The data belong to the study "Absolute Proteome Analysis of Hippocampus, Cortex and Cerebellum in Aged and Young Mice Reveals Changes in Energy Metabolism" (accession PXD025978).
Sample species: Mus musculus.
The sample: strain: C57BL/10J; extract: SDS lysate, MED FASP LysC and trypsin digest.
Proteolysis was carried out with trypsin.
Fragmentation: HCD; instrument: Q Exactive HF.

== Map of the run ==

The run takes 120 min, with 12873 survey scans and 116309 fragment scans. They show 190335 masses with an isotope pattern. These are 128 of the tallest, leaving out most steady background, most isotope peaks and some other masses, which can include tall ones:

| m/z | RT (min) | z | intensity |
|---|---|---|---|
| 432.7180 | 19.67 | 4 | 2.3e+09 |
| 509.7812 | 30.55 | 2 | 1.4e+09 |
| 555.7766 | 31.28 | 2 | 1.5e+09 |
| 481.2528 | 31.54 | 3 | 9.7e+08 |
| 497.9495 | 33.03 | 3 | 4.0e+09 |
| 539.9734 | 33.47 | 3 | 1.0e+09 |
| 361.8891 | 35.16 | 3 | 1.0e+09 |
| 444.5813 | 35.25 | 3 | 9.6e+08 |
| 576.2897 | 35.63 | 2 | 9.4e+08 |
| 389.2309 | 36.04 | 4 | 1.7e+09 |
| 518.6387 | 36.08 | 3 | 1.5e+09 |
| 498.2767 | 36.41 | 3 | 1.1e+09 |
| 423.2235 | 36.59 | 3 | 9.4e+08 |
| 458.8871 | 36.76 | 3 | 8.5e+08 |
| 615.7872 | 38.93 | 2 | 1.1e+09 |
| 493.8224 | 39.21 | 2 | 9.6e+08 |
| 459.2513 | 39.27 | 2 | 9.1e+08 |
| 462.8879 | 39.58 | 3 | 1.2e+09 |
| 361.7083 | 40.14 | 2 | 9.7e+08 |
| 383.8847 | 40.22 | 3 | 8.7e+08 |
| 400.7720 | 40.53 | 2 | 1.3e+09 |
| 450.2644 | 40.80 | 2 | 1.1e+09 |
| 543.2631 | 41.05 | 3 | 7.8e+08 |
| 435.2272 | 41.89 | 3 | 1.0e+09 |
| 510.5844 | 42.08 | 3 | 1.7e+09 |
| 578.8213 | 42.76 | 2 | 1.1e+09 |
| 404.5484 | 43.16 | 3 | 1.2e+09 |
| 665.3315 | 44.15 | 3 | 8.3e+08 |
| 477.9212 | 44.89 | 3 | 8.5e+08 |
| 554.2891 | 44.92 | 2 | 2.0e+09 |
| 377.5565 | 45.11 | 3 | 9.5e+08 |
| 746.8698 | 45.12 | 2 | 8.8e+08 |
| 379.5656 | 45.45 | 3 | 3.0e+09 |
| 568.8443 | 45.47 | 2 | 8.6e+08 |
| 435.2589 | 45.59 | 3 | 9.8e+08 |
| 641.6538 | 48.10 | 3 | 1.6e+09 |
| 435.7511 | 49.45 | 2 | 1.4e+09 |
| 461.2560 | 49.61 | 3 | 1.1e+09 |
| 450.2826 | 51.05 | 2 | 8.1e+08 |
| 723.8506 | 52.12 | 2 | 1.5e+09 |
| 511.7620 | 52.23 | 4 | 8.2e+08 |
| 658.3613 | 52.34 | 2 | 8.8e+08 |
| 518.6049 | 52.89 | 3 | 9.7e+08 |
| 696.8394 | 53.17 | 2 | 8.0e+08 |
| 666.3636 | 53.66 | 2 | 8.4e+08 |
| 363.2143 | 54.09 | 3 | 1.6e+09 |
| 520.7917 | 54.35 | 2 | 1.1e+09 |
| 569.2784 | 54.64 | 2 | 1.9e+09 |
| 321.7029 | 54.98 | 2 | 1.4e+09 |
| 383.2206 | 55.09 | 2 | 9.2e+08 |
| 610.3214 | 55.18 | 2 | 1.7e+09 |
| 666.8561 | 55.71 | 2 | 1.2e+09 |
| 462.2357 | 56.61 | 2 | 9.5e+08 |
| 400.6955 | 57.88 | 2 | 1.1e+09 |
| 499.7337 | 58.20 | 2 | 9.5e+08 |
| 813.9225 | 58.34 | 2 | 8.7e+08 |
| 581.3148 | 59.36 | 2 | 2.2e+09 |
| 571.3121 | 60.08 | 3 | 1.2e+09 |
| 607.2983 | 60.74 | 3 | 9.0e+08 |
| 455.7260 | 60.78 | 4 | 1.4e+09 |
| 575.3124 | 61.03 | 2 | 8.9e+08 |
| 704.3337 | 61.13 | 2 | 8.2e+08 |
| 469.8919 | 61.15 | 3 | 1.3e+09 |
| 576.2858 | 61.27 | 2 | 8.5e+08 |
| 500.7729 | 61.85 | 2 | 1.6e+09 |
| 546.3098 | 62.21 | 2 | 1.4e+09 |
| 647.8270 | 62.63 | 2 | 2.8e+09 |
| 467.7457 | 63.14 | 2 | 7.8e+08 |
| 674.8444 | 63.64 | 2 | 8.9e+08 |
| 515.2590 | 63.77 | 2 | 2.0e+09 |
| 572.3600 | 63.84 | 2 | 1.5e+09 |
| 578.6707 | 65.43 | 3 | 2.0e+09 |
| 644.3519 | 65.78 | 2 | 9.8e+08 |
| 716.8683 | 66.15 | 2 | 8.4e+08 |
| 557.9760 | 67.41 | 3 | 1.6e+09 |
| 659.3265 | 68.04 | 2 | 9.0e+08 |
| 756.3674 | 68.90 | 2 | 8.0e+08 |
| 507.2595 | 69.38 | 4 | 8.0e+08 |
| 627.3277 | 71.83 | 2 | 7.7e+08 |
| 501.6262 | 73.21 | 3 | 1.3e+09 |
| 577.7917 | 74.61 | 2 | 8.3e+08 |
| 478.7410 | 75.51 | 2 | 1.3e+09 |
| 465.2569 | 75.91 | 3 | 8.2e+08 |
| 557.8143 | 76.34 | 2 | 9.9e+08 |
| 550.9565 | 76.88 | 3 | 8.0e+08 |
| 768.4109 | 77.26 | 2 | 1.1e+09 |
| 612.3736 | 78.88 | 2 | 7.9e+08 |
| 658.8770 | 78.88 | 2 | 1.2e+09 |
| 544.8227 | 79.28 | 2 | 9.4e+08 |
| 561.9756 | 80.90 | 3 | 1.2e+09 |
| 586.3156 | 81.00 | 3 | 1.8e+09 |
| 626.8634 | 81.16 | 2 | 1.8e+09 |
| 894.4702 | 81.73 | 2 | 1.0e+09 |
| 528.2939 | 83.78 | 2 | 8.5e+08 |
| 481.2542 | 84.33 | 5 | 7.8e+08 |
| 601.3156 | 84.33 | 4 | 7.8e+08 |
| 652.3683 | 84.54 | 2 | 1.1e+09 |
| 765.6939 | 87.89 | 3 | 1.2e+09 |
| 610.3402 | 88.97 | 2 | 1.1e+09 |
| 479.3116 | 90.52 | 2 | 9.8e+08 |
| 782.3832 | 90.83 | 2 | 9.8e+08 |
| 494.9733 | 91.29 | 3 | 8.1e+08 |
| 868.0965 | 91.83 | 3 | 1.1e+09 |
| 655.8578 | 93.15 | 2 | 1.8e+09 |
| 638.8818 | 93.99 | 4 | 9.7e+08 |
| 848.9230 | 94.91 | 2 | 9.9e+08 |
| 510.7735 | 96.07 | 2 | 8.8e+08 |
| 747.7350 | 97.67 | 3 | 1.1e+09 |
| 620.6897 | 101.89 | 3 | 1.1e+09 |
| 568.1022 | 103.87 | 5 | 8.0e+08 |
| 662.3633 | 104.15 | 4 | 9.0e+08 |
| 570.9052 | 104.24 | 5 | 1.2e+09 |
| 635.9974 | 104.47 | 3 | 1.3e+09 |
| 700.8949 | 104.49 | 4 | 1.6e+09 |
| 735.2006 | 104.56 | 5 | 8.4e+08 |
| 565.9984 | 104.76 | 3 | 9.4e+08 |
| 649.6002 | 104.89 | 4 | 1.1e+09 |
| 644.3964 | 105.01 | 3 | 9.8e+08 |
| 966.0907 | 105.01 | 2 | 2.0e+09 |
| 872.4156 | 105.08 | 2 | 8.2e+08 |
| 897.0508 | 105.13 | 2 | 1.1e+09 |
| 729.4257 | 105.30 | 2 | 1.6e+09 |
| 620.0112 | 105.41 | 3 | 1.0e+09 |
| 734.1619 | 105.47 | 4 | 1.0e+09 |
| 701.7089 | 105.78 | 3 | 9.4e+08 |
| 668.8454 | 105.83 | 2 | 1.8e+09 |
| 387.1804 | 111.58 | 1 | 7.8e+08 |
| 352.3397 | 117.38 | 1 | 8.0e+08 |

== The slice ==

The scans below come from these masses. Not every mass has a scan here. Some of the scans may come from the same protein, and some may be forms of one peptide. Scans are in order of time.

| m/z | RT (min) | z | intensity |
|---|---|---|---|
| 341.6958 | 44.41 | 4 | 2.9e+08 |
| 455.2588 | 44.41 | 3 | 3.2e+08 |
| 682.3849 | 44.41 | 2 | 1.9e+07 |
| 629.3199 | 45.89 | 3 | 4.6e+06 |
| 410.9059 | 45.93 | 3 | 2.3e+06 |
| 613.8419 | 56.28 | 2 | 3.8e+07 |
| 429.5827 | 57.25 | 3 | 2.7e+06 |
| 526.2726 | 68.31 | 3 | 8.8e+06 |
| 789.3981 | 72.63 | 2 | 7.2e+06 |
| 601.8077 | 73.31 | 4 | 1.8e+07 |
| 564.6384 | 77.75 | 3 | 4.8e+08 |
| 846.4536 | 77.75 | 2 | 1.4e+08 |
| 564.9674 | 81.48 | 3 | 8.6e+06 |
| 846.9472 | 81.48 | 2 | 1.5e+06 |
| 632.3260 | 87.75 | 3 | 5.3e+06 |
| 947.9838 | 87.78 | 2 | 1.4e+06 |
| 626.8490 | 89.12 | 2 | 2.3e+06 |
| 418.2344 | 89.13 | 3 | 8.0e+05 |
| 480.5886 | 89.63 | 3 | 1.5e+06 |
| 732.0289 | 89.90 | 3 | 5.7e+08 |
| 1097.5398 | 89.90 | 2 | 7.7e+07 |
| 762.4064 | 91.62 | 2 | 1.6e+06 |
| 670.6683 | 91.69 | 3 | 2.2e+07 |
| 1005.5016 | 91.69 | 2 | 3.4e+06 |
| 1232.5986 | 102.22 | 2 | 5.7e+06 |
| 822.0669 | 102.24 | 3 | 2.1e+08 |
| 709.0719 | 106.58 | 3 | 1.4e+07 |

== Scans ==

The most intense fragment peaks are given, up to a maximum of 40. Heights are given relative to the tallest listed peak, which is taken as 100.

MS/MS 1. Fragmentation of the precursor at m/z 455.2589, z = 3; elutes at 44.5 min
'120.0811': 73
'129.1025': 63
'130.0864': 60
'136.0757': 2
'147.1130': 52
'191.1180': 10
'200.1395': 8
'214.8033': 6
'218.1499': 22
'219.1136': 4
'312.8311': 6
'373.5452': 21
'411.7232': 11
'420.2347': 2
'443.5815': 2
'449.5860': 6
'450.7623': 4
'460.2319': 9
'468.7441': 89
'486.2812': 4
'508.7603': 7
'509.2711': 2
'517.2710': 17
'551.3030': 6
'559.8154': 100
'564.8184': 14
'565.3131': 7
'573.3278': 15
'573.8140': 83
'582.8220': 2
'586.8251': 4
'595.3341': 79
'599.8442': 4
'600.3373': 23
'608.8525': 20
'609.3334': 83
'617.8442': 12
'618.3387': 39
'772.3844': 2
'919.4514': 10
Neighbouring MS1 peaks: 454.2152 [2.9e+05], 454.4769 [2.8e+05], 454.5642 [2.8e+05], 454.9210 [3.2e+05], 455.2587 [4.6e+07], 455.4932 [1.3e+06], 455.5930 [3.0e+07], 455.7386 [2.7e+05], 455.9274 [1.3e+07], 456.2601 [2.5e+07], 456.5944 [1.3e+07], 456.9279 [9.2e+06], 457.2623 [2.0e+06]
ID: FAGRSFRNPLAK, probability 0.99
Annotation: 147.1130 (y1); 218.1499 (y2); 573.3278 (y10(2+)); 608.8525 (y11(2+)); 219.1136 (b2); 411.7232 (b7(2+)); 468.7441 (b8(2+)); 517.2710 (b9(2+)); 573.8140 (b10(2+)); 609.3334 (b11(2+)); 129.1025 (y1-H2O); 130.0864 (y1-NH3); 200.1395 (y2-H2O); 564.8184 (y10-NH3(2+)); 599.8442 (y11-H2O(2+)); 600.3373 (y11-NH3(2+)); 919.4514 (b8-NH3); 460.2319 (b8-NH3(2+)); 508.7603 (b9-NH3(2+)); 191.1180 (a2); 449.5860 (prec-NH3(3+)); 120.0811 (imm(F))

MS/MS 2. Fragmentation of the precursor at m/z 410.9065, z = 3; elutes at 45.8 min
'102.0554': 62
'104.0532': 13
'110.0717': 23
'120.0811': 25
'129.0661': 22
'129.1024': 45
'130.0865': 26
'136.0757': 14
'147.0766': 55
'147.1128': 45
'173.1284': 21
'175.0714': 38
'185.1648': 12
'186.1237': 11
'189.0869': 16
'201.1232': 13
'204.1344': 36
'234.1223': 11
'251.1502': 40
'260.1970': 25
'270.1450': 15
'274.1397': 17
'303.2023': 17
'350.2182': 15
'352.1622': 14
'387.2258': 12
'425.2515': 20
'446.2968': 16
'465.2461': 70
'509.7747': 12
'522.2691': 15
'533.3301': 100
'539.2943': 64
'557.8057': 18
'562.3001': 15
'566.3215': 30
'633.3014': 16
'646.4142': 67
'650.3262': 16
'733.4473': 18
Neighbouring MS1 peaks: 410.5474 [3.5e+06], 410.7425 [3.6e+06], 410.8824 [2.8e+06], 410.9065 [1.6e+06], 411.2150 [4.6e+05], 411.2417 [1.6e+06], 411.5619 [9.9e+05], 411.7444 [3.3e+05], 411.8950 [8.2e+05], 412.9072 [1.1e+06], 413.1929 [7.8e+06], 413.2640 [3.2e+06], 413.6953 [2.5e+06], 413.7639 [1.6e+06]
ID: VLRLNSNMVGK, probability 0.99
Annotation: 147.1128 (y1); 204.1344 (y2); 303.2023 (y3); 509.7747 (y9(2+)); 566.3215 (y10(2+)); 129.1024 (y1-H2O); 130.0865 (y1-NH3); 186.1237 (y2-H2O); 557.8057 (y10-NH3(2+)); 185.1648 (a2); 104.0532 (imm(M))

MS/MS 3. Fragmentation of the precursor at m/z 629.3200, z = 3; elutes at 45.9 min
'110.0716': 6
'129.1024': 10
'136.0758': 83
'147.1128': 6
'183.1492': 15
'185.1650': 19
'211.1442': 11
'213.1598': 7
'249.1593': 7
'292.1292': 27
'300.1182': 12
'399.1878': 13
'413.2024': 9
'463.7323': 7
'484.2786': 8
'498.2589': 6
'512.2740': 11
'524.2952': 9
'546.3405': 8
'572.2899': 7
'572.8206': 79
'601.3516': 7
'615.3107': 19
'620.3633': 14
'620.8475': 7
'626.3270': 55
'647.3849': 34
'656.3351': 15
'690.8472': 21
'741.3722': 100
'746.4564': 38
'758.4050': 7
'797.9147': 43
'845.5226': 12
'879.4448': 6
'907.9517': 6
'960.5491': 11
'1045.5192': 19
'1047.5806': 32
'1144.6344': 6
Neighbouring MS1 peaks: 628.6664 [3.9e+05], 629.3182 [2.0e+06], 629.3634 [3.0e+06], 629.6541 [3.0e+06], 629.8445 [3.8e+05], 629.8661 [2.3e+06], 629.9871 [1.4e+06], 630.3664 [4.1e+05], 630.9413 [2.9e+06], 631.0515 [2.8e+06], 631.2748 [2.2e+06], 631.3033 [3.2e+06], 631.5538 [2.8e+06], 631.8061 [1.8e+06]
ID: no confident match
A peptide near this m/z would explain some peaks: LPSDVVTSVRGK, charge 2, m/z 629.36; its peaks: 147.1128 (y1); 211.1442 (b2); 413.2024 (b4); 512.2740 (b5); 647.3849 (y6); 746.4564 (y7); 845.5226 (y8); 960.5491 (y9); 1047.5806 (y10); 1144.6344 (y11)

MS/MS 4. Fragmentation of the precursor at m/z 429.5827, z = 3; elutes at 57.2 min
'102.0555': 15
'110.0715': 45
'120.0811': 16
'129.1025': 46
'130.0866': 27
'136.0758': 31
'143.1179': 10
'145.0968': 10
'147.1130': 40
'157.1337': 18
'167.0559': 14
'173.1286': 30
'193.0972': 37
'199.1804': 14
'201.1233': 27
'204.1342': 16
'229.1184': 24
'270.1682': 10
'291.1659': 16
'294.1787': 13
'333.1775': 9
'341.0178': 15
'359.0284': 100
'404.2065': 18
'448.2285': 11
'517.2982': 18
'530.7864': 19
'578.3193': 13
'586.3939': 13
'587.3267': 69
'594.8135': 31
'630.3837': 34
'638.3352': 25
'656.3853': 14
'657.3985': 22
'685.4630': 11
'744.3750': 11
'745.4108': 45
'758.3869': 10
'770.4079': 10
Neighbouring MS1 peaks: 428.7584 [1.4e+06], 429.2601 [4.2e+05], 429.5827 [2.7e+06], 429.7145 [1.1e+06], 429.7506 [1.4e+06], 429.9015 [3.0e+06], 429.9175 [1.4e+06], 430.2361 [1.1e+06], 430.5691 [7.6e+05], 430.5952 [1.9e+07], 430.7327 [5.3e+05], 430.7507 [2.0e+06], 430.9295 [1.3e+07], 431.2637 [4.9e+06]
ID: ILRIEEELGSK, probability 0.85
Annotation: 147.1130 (y1); 291.1659 (y3); 530.7864 (y9(2+)); 587.3267 (y10(2+)); 129.1025 (y1-H2O); 130.0866 (y1-NH3); 578.3193 (y10-H2O(2+)); 199.1804 (a2); 102.0555 (imm(E))

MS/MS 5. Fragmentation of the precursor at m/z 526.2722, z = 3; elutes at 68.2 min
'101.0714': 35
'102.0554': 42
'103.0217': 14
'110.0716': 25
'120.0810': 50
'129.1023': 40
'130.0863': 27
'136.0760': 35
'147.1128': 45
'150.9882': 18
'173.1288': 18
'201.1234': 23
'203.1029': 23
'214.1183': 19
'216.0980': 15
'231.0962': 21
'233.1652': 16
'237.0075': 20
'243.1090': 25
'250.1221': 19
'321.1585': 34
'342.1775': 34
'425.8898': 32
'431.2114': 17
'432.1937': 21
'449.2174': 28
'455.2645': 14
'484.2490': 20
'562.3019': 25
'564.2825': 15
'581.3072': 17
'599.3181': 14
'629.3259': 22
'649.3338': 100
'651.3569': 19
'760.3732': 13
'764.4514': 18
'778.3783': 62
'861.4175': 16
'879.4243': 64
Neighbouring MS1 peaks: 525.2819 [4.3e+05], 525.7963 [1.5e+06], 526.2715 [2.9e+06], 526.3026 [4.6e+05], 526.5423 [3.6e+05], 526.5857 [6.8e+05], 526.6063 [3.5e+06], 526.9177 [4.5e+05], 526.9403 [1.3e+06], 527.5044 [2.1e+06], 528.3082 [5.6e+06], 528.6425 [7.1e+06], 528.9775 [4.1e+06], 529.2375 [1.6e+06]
ID: VNQIGSVTESLQACK, probability 0.65; or VNQIGSVTESIQACK, probability 0.35
Annotation (best match): 147.1128 (y1); 250.1221 (y2); 321.1585 (y3); 449.2174 (y4); 562.3019 (y5); 649.3338 (y6); 778.3783 (y7); 879.4243 (y8); 214.1183 (b2); 342.1775 (b3); 455.2645 (b4); 599.3181 (b6); 129.1023 (y1-H2O); 130.0863 (y1-NH3); 432.1937 (y4-NH3); 760.3732 (y7-H2O); 861.4175 (y8-H2O); 431.2114 (y8-H2O(2+)); 581.3072 (b6-H2O); 173.1288 (internal VT-CO); 201.1234 (internal VT); 203.1029 (internal TE-CO); 231.0962 (internal TE); 243.1090 (internal NQ); 101.0714 (imm(Q)); 102.0554 (imm(E))

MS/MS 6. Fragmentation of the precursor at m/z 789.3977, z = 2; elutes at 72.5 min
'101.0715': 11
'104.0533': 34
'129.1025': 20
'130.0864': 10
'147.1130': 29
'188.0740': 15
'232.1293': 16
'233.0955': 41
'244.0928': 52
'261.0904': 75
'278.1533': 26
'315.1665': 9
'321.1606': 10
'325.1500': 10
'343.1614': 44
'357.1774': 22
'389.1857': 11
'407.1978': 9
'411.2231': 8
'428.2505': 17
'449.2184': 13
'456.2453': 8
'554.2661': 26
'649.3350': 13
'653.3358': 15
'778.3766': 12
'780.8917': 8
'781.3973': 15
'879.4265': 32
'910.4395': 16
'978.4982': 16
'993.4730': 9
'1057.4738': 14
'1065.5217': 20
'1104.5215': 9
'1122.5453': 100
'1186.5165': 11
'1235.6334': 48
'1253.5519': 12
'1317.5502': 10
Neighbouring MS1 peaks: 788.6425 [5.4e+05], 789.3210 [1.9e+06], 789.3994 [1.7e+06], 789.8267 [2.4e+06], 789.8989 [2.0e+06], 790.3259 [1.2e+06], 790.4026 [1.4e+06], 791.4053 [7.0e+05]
ID: VN[Deamidated]QIGSVTESLQACK, probability 0.98
Annotation: 147.1130 (y1); 321.1606 (y3); 449.2184 (y4); 649.3350 (y6); 778.3766 (y7); 879.4265 (y8); 978.4982 (y9); 1065.5217 (y10); 1122.5453 (y11); 1235.6334 (y12); 343.1614 (b3); 456.2453 (b4); 129.1025 (y1-H2O); 130.0864 (y1-NH3); 233.0955 (y2-NH3); 325.1500 (b3-H2O); 315.1665 (a3); 428.2505 (a4); 244.0928 (internal N[Deamidated]Q); 357.1774 (internal N[Deamidated]QI); 101.0715 (imm(Q))

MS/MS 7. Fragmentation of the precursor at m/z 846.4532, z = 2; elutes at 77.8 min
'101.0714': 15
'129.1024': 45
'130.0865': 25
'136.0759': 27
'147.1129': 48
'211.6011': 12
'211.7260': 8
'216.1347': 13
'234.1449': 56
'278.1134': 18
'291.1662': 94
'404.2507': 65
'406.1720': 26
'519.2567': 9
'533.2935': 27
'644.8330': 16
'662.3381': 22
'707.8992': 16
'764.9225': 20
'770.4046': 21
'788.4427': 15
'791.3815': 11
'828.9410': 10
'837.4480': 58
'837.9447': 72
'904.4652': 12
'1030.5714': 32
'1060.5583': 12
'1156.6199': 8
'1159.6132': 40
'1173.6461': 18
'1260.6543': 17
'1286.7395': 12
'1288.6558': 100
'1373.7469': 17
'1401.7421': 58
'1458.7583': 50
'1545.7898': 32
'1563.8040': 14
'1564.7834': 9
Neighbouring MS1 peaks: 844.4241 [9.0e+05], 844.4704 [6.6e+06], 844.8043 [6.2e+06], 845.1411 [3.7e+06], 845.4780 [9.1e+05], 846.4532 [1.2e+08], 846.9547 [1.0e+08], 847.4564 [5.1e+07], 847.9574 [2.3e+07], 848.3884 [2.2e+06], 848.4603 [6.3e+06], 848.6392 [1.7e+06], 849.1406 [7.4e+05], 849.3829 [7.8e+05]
ID: YNQILRIEEELGSK, probability 0.99
Annotation: 147.1129 (y1); 234.1449 (y2); 291.1662 (y3); 404.2507 (y4); 533.2935 (y5); 662.3381 (y6); 791.3815 (y7); 904.4652 (y8); 1060.5583 (y9); 1173.6461 (y10); 1286.7395 (y11); 707.8992 (y12(2+)); 764.9225 (y13(2+)); 278.1134 (b2); 406.1720 (b3); 519.2567 (b4); 788.4427 (b6); 1030.5714 (b8); 1159.6132 (b9); 1288.6558 (b10); 644.8330 (b10(2+)); 1401.7421 (b11); 1458.7583 (b12); 1545.7898 (b13); 129.1024 (y1-H2O); 130.0865 (y1-NH3); 216.1347 (y2-H2O); 1156.6199 (y10-NH3); 1260.6543 (a10); 1373.7469 (a11); 837.4480 (prec-H2O(2+)); 837.9447 (prec-NH3(2+)); 101.0714 (imm(Q)); 136.0759 (imm(Y))

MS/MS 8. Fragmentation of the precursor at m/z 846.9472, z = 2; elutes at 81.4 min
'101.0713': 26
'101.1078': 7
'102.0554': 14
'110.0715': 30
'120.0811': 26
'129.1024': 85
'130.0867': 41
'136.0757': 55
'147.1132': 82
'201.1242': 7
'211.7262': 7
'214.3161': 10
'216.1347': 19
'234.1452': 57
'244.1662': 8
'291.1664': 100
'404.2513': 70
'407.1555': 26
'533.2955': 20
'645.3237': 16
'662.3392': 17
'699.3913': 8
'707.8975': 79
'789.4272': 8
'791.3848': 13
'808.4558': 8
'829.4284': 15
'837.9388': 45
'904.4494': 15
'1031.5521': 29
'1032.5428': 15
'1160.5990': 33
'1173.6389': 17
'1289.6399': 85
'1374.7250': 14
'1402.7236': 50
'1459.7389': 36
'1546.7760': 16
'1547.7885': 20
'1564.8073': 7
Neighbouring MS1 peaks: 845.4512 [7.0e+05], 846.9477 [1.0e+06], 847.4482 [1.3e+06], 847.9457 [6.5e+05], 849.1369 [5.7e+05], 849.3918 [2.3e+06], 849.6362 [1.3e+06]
Relative to scan 7, this peptide measures about 0.99 Da heavier. Shared peaks include scan 7's y2, y3, y4, y5, y6, y7, y10 and y12(2+). Moved by the same mass: that scan's b3 to 407.1555, b6 to 789.4272, b8 to 1031.5521, b9 to 1160.5990, b10 to 1289.6399.
ID: YN[Deamidated]QILRIEEELGSK, probability 0.99
Annotation: 147.1132 (y1); 234.1452 (y2); 291.1664 (y3); 404.2513 (y4); 533.2955 (y5); 662.3392 (y6); 791.3848 (y7); 1173.6389 (y10); 707.8975 (y12(2+)); 407.1555 (b3); 789.4272 (b6); 1031.5521 (b8); 1160.5990 (b9); 1289.6399 (b10); 645.3237 (b10(2+)); 1402.7236 (b11); 1459.7389 (b12); 1546.7760 (b13); 129.1024 (y1-H2O); 130.0867 (y1-NH3); 216.1347 (y2-H2O); 699.3913 (y12-NH3(2+)); 1374.7250 (a11); 837.9388 (prec-H2O(2+)); 101.0713 (imm(Q)); 101.1078 (imm(K)); 102.0554 (imm(E)); 136.0757 (imm(Y)); 1547.7885 (b13+i)

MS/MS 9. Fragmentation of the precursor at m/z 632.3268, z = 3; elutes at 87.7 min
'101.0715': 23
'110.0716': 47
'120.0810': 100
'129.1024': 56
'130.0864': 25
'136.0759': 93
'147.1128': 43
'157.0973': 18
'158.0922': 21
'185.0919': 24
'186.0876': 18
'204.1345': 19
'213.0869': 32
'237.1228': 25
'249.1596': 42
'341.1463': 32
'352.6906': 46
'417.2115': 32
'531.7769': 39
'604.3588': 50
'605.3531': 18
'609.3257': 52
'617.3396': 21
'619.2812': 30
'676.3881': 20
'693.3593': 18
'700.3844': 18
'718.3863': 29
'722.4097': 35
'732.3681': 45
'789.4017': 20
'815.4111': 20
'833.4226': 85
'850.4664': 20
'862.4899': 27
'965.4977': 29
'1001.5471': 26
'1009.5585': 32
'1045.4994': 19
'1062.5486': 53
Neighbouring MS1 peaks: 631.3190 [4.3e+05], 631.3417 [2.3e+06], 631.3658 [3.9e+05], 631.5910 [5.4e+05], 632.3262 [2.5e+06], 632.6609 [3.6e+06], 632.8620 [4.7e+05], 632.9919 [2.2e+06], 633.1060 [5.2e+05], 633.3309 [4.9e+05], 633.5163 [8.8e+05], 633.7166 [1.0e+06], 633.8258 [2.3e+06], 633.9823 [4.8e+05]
ID: DPSRYITPDQLADLYK, probability 0.99
Annotation: 147.1128 (y1); 609.3257 (y5); 722.4097 (y6); 850.4664 (y7); 965.4977 (y8); 1062.5486 (y9); 531.7769 (y9(2+)); 213.0869 (b2); 619.2812 (b5); 732.3681 (b6); 833.4226 (b7); 417.2115 (b7(2+)); 1045.4994 (b9); 129.1024 (y1-H2O); 130.0864 (y1-NH3); 815.4111 (b7-H2O); 185.0919 (a2); 341.1463 (internal PDQ); 617.3396 (internal PSRYI); 718.3863 (internal PSRYIT); 101.0715 (imm(Q)); 136.0759 (imm(Y))

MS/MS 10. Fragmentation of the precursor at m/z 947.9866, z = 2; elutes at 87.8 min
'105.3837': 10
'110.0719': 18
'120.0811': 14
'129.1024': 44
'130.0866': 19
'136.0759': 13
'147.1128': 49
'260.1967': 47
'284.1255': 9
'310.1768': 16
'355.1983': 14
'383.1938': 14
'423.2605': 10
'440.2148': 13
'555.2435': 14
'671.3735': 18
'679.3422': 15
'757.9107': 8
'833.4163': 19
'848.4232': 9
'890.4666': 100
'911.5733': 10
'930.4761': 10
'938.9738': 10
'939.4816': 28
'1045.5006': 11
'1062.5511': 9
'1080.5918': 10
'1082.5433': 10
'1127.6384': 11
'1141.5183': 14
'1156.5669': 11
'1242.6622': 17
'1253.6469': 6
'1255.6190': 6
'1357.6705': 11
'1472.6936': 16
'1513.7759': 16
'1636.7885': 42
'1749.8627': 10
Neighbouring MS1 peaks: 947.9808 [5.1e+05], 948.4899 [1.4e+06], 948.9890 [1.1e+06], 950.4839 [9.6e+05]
Same neutral mass as scan 9, in a different charge state and at about the same time. Shared peaks include scan 9's b7, b9, y1 and y9.
ID: DPSRYITPDQLADLYK, probability 0.99
Annotation: 147.1128 (y1); 310.1768 (y2); 423.2605 (y3); 1062.5511 (y9); 890.4666 (y15(2+)); 833.4163 (b7); 930.4761 (b8); 1045.5006 (b9); 1357.6705 (b12); 679.3422 (b12(2+)); 1472.6936 (b13); 129.1024 (y1-H2O); 130.0866 (y1-NH3); 938.9738 (prec-H2O(2+)); 939.4816 (prec-NH3(2+)); 136.0759 (imm(Y))

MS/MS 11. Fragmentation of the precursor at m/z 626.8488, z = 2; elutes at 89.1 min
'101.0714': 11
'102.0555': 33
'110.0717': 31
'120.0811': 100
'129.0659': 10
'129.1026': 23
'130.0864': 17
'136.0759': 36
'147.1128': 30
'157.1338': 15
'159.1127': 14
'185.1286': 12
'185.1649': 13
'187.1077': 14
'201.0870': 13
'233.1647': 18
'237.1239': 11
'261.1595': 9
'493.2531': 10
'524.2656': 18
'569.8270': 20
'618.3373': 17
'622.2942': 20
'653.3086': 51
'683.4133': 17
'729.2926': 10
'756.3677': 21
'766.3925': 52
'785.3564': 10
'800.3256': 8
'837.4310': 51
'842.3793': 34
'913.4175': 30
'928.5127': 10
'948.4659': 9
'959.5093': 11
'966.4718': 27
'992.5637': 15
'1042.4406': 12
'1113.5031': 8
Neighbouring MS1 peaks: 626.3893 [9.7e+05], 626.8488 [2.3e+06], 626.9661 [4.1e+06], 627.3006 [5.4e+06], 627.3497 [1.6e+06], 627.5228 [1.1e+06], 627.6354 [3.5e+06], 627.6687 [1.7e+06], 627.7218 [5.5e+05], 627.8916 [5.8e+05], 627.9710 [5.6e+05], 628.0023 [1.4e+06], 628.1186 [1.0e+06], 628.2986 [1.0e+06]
ID: NPLLRMFSFK, probability 0.90
Annotation: 147.1128 (y1); 928.5127 (y7); 569.8270 (y9(2+)); 959.5093 (b8); 129.1026 (y1-H2O); 130.0864 (y1-NH3); 618.3373 (prec-NH3(2+)); 120.0811 (imm(F))

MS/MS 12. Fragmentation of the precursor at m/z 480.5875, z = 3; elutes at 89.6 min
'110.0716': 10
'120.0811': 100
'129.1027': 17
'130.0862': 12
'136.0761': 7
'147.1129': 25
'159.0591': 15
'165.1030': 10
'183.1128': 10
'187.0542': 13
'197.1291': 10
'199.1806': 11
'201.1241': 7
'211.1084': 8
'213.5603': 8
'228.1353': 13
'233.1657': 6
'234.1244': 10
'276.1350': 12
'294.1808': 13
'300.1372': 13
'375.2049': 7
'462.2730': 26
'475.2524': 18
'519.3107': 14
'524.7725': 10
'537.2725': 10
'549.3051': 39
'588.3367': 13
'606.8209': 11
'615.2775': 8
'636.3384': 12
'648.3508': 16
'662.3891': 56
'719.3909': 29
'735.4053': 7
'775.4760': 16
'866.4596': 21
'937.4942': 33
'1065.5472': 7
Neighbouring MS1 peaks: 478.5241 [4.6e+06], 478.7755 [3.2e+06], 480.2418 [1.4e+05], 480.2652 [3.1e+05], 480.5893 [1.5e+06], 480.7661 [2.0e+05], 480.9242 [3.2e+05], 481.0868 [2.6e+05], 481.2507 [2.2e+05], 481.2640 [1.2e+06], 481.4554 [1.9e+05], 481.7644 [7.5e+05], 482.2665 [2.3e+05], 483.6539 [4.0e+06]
ID: LNFQAFAELCRK, probability 0.99
Annotation: 147.1129 (y1); 519.3107 (y4); 648.3508 (y5); 719.3909 (y6); 866.4596 (y7); 937.4942 (y8); 1065.5472 (y9); 606.8209 (y10(2+)); 228.1353 (b2); 375.2049 (b3); 129.1027 (y1-H2O); 130.0862 (y1-NH3); 524.7725 (y9-NH3(2+)); 211.1084 (b2-NH3); 276.1350 (internal FQ); 120.0811 (imm(F))

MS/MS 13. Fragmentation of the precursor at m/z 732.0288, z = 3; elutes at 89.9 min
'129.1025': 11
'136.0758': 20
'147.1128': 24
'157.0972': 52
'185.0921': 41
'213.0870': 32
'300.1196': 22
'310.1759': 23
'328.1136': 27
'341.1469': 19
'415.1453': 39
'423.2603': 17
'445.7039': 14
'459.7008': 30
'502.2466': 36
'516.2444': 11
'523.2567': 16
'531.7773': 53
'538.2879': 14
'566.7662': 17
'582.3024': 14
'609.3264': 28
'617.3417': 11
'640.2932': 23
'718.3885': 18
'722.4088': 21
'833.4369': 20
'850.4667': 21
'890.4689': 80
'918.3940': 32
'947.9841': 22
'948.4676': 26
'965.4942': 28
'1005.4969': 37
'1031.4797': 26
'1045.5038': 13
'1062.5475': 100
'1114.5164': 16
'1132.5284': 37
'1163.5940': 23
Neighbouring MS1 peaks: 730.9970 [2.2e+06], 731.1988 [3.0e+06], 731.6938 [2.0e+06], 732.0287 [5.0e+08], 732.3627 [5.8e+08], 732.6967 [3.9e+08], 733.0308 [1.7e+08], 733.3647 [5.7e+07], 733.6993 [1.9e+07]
Relative to scan 10, this peptide measures about 299.11 Da heavier. Recurring here: scan 10's y1, y2, y3, y9 and y15(2+). Moved by the same mass: that scan's b7 to 1132.5284 (b10 here).
ID: SPDDPSRYITPDQLADLYK, probability 0.99
Annotation: 147.1128 (y1); 310.1759 (y2); 423.2603 (y3); 538.2879 (y4); 609.3264 (y5); 722.4088 (y6); 850.4667 (y7); 965.4942 (y8); 1062.5475 (y9); 531.7773 (y9(2+)); 1163.5940 (y10); 582.3024 (y10(2+)); 890.4689 (y15(2+)); 947.9841 (y16(2+)); 1005.4969 (y17(2+)); 185.0921 (b2); 300.1196 (b3); 415.1453 (b4); 918.3940 (b8); 459.7008 (b8(2+)); 1031.4797 (b9); 516.2444 (b9(2+)); 1132.5284 (b10); 566.7662 (b10(2+)); 129.1025 (y1-H2O); 833.4369 (y7-NH3); 948.4676 (y8-NH3); 1114.5164 (b10-H2O); 157.0972 (a2); 213.0870 (internal PD); 328.1136 (internal PDD); 341.1469 (internal PDQ); 617.3417 (internal PSRYI); 640.2932 (internal PDQLAD); 718.3885 (internal PSRYIT); 136.0758 (imm(Y))

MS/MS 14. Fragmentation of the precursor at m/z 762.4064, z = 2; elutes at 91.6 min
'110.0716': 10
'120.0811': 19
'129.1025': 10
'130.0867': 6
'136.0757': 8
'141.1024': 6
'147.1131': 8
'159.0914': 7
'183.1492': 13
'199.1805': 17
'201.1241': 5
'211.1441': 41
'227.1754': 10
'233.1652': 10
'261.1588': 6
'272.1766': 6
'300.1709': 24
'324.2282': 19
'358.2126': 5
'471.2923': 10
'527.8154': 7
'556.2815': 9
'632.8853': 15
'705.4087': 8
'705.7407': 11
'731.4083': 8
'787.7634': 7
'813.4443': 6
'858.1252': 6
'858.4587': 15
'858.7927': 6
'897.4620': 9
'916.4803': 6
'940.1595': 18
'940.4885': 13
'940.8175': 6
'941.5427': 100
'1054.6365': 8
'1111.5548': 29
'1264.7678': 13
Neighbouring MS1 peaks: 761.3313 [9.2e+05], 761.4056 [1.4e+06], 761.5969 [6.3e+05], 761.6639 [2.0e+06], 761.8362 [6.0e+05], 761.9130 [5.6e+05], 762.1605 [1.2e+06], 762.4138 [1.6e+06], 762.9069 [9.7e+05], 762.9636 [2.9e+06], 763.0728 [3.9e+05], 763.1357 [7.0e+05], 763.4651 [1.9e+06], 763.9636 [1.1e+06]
ID: IWIPDTFFRNSK, probability 0.85
Annotation: 147.1131 (y1); 1111.5548 (y9); 556.2815 (y9(2+)); 300.1709 (b2); 129.1025 (y1-H2O); 130.0867 (y1-NH3); 272.1766 (a2); 120.0811 (imm(F)); 159.0914 (imm(W))

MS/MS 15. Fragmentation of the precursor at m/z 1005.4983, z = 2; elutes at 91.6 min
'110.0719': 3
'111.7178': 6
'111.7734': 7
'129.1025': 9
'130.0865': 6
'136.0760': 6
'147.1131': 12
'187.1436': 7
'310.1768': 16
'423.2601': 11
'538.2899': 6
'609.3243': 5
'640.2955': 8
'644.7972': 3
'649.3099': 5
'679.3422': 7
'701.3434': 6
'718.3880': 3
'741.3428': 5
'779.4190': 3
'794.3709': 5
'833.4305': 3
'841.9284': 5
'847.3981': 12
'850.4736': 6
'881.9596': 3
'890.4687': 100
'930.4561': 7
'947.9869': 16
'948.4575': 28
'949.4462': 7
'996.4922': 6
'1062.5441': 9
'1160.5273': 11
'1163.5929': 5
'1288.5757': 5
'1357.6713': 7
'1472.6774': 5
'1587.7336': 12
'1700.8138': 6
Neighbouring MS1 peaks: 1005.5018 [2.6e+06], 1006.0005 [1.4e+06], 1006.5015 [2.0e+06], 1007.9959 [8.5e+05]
Against scan 10, the neutral mass is about 115.02 Da heavier. Recurring here: that scan's y1, y2, y3, y9 and y15(2+). Shifted by that mass: scan 10's b7 to 948.4575 (b8 here), b9 to 1160.5273 (b10 here), b12 to 1472.6774 (b13 here), b13 to 1587.7336 (b14 here).
ID: DDPSRYITPDQLADLYK, probability 0.99
Annotation: 147.1131 (y1); 310.1768 (y2); 423.2601 (y3); 538.2899 (y4); 609.3243 (y5); 850.4736 (y7); 1062.5441 (y9); 1163.5929 (y10); 841.9284 (y14(2+)); 890.4687 (y15(2+)); 947.9869 (y16(2+)); 847.3981 (b7); 948.4575 (b8); 1160.5273 (b10); 1288.5757 (b11); 644.7972 (b11(2+)); 701.3434 (b12(2+)); 1472.6774 (b13); 1587.7336 (b14); 794.3709 (b14(2+)); 1700.8138 (b15); 129.1025 (y1-H2O); 130.0865 (y1-NH3); 833.4305 (y7-NH3); 881.9596 (y15-NH3(2+)); 996.4922 (prec-H2O(2+)); 640.2955 (internal PDQLAD); 718.3880 (internal PSRYIT); 136.0760 (imm(Y))

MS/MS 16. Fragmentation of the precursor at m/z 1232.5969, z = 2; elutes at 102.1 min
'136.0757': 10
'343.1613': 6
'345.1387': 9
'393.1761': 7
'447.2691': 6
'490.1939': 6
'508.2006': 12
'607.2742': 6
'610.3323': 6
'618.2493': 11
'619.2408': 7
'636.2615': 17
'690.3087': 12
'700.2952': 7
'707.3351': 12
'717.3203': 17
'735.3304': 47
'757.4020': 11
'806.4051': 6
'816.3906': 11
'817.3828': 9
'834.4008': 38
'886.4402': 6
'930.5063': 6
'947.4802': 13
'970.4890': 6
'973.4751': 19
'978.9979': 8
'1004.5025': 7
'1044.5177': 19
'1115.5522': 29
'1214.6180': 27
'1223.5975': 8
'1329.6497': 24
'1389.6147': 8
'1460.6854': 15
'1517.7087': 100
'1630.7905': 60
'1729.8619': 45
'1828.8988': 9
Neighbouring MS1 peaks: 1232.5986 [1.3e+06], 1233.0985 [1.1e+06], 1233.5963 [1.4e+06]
ID: AGYTDQVVIGMDVAASEFYRSGK, probability 0.99
Annotation: 447.2691 (y4); 610.3323 (y5); 757.4020 (y6); 886.4402 (y7); 973.4751 (y8); 1044.5177 (y9); 1115.5522 (y10); 1214.6180 (y11); 1329.6497 (y12); 1460.6854 (y13); 1517.7087 (y14); 1630.7905 (y15); 1729.8619 (y16); 978.9979 (y18(2+)); 393.1761 (b4); 508.2006 (b5); 636.2615 (b6); 735.3304 (b7); 834.4008 (b8); 947.4802 (b9); 1004.5025 (b10); 970.4890 (y18-NH3(2+)); 490.1939 (b5-H2O); 618.2493 (b6-H2O); 619.2408 (b6-NH3); 717.3203 (b7-H2O); 816.3906 (b8-H2O); 817.3828 (b8-NH3); 707.3351 (a7); 806.4051 (a8); 1223.5975 (prec-H2O(2+)); 343.1613 (internal DQV); 345.1387 (internal TDQ); 136.0757 (imm(Y))

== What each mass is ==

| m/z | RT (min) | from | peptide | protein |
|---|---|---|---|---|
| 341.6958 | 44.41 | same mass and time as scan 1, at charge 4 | FAGRSFRNPLAK | Eno1 |
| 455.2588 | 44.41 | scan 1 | FAGRSFRNPLAK | Eno1 |
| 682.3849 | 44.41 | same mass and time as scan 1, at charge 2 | FAGRSFRNPLAK | Eno1 |
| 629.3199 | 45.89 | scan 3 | unassigned | - |
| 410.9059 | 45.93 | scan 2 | VLRLNSNMVGK | Gabrg2 |
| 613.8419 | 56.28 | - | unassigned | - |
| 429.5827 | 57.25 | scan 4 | ILRIEEELGSK | Eno1 |
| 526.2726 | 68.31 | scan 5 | VNQIGSVTESLQACK (I or L uncertain) | Eno1 (or a close relative) |
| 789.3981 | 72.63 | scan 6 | VN[Deamidated]QIGSVTESLQACK | Eno1 (or a close relative) |
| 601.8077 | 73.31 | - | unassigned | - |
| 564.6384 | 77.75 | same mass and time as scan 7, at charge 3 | YNQILRIEEELGSK | Eno1 |
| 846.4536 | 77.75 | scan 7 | YNQILRIEEELGSK | Eno1 |
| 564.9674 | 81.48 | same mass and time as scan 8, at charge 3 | YN[Deamidated]QILRIEEELGSK | Eno1 |
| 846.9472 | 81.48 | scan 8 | YN[Deamidated]QILRIEEELGSK | Eno1 |
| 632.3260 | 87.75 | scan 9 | DPSRYITPDQLADLYK | Eno1 |
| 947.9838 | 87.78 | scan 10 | DPSRYITPDQLADLYK | Eno1 |
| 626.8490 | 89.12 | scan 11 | NPLLRMFSFK | Gabrg2 |
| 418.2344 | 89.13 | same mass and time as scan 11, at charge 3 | NPLLRMFSFK | Gabrg2 |
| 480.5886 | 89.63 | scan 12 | LNFQAFAELCRK | Itpk1 |
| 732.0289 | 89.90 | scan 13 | SPDDPSRYITPDQLADLYK | Eno1 |
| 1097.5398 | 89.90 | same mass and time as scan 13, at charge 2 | SPDDPSRYITPDQLADLYK | Eno1 |
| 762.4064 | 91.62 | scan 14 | IWIPDTFFRNSK | Gabrg2 |
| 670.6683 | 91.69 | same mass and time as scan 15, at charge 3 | DDPSRYITPDQLADLYK | Eno1 |
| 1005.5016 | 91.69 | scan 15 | DDPSRYITPDQLADLYK | Eno1 |
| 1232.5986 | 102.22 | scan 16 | AGYTDQVVIGMDVAASEFYRSGK | Eno1 |
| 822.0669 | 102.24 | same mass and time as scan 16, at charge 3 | AGYTDQVVIGMDVAASEFYRSGK | Eno1 |
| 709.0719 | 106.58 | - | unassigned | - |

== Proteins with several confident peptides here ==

- Scans 1, 4, 5, 6, 7, 8, 9, 10, 13, 15 and 16: 8 peptides of Alpha-enolase (Eno1, P17182). These scans cover residues 234-256, 263-281, 344-358, 407-420 and 423-434 of its 434 residues. 1 of the peptides could also come from a close relative.
- Scans 2, 11 and 14: 3 peptides of Gamma-aminobutyric acid receptor subunit gamma-2 (Gabrg2, P22723). These scans cover residues 133-155 and 374-383 of its 474 residues.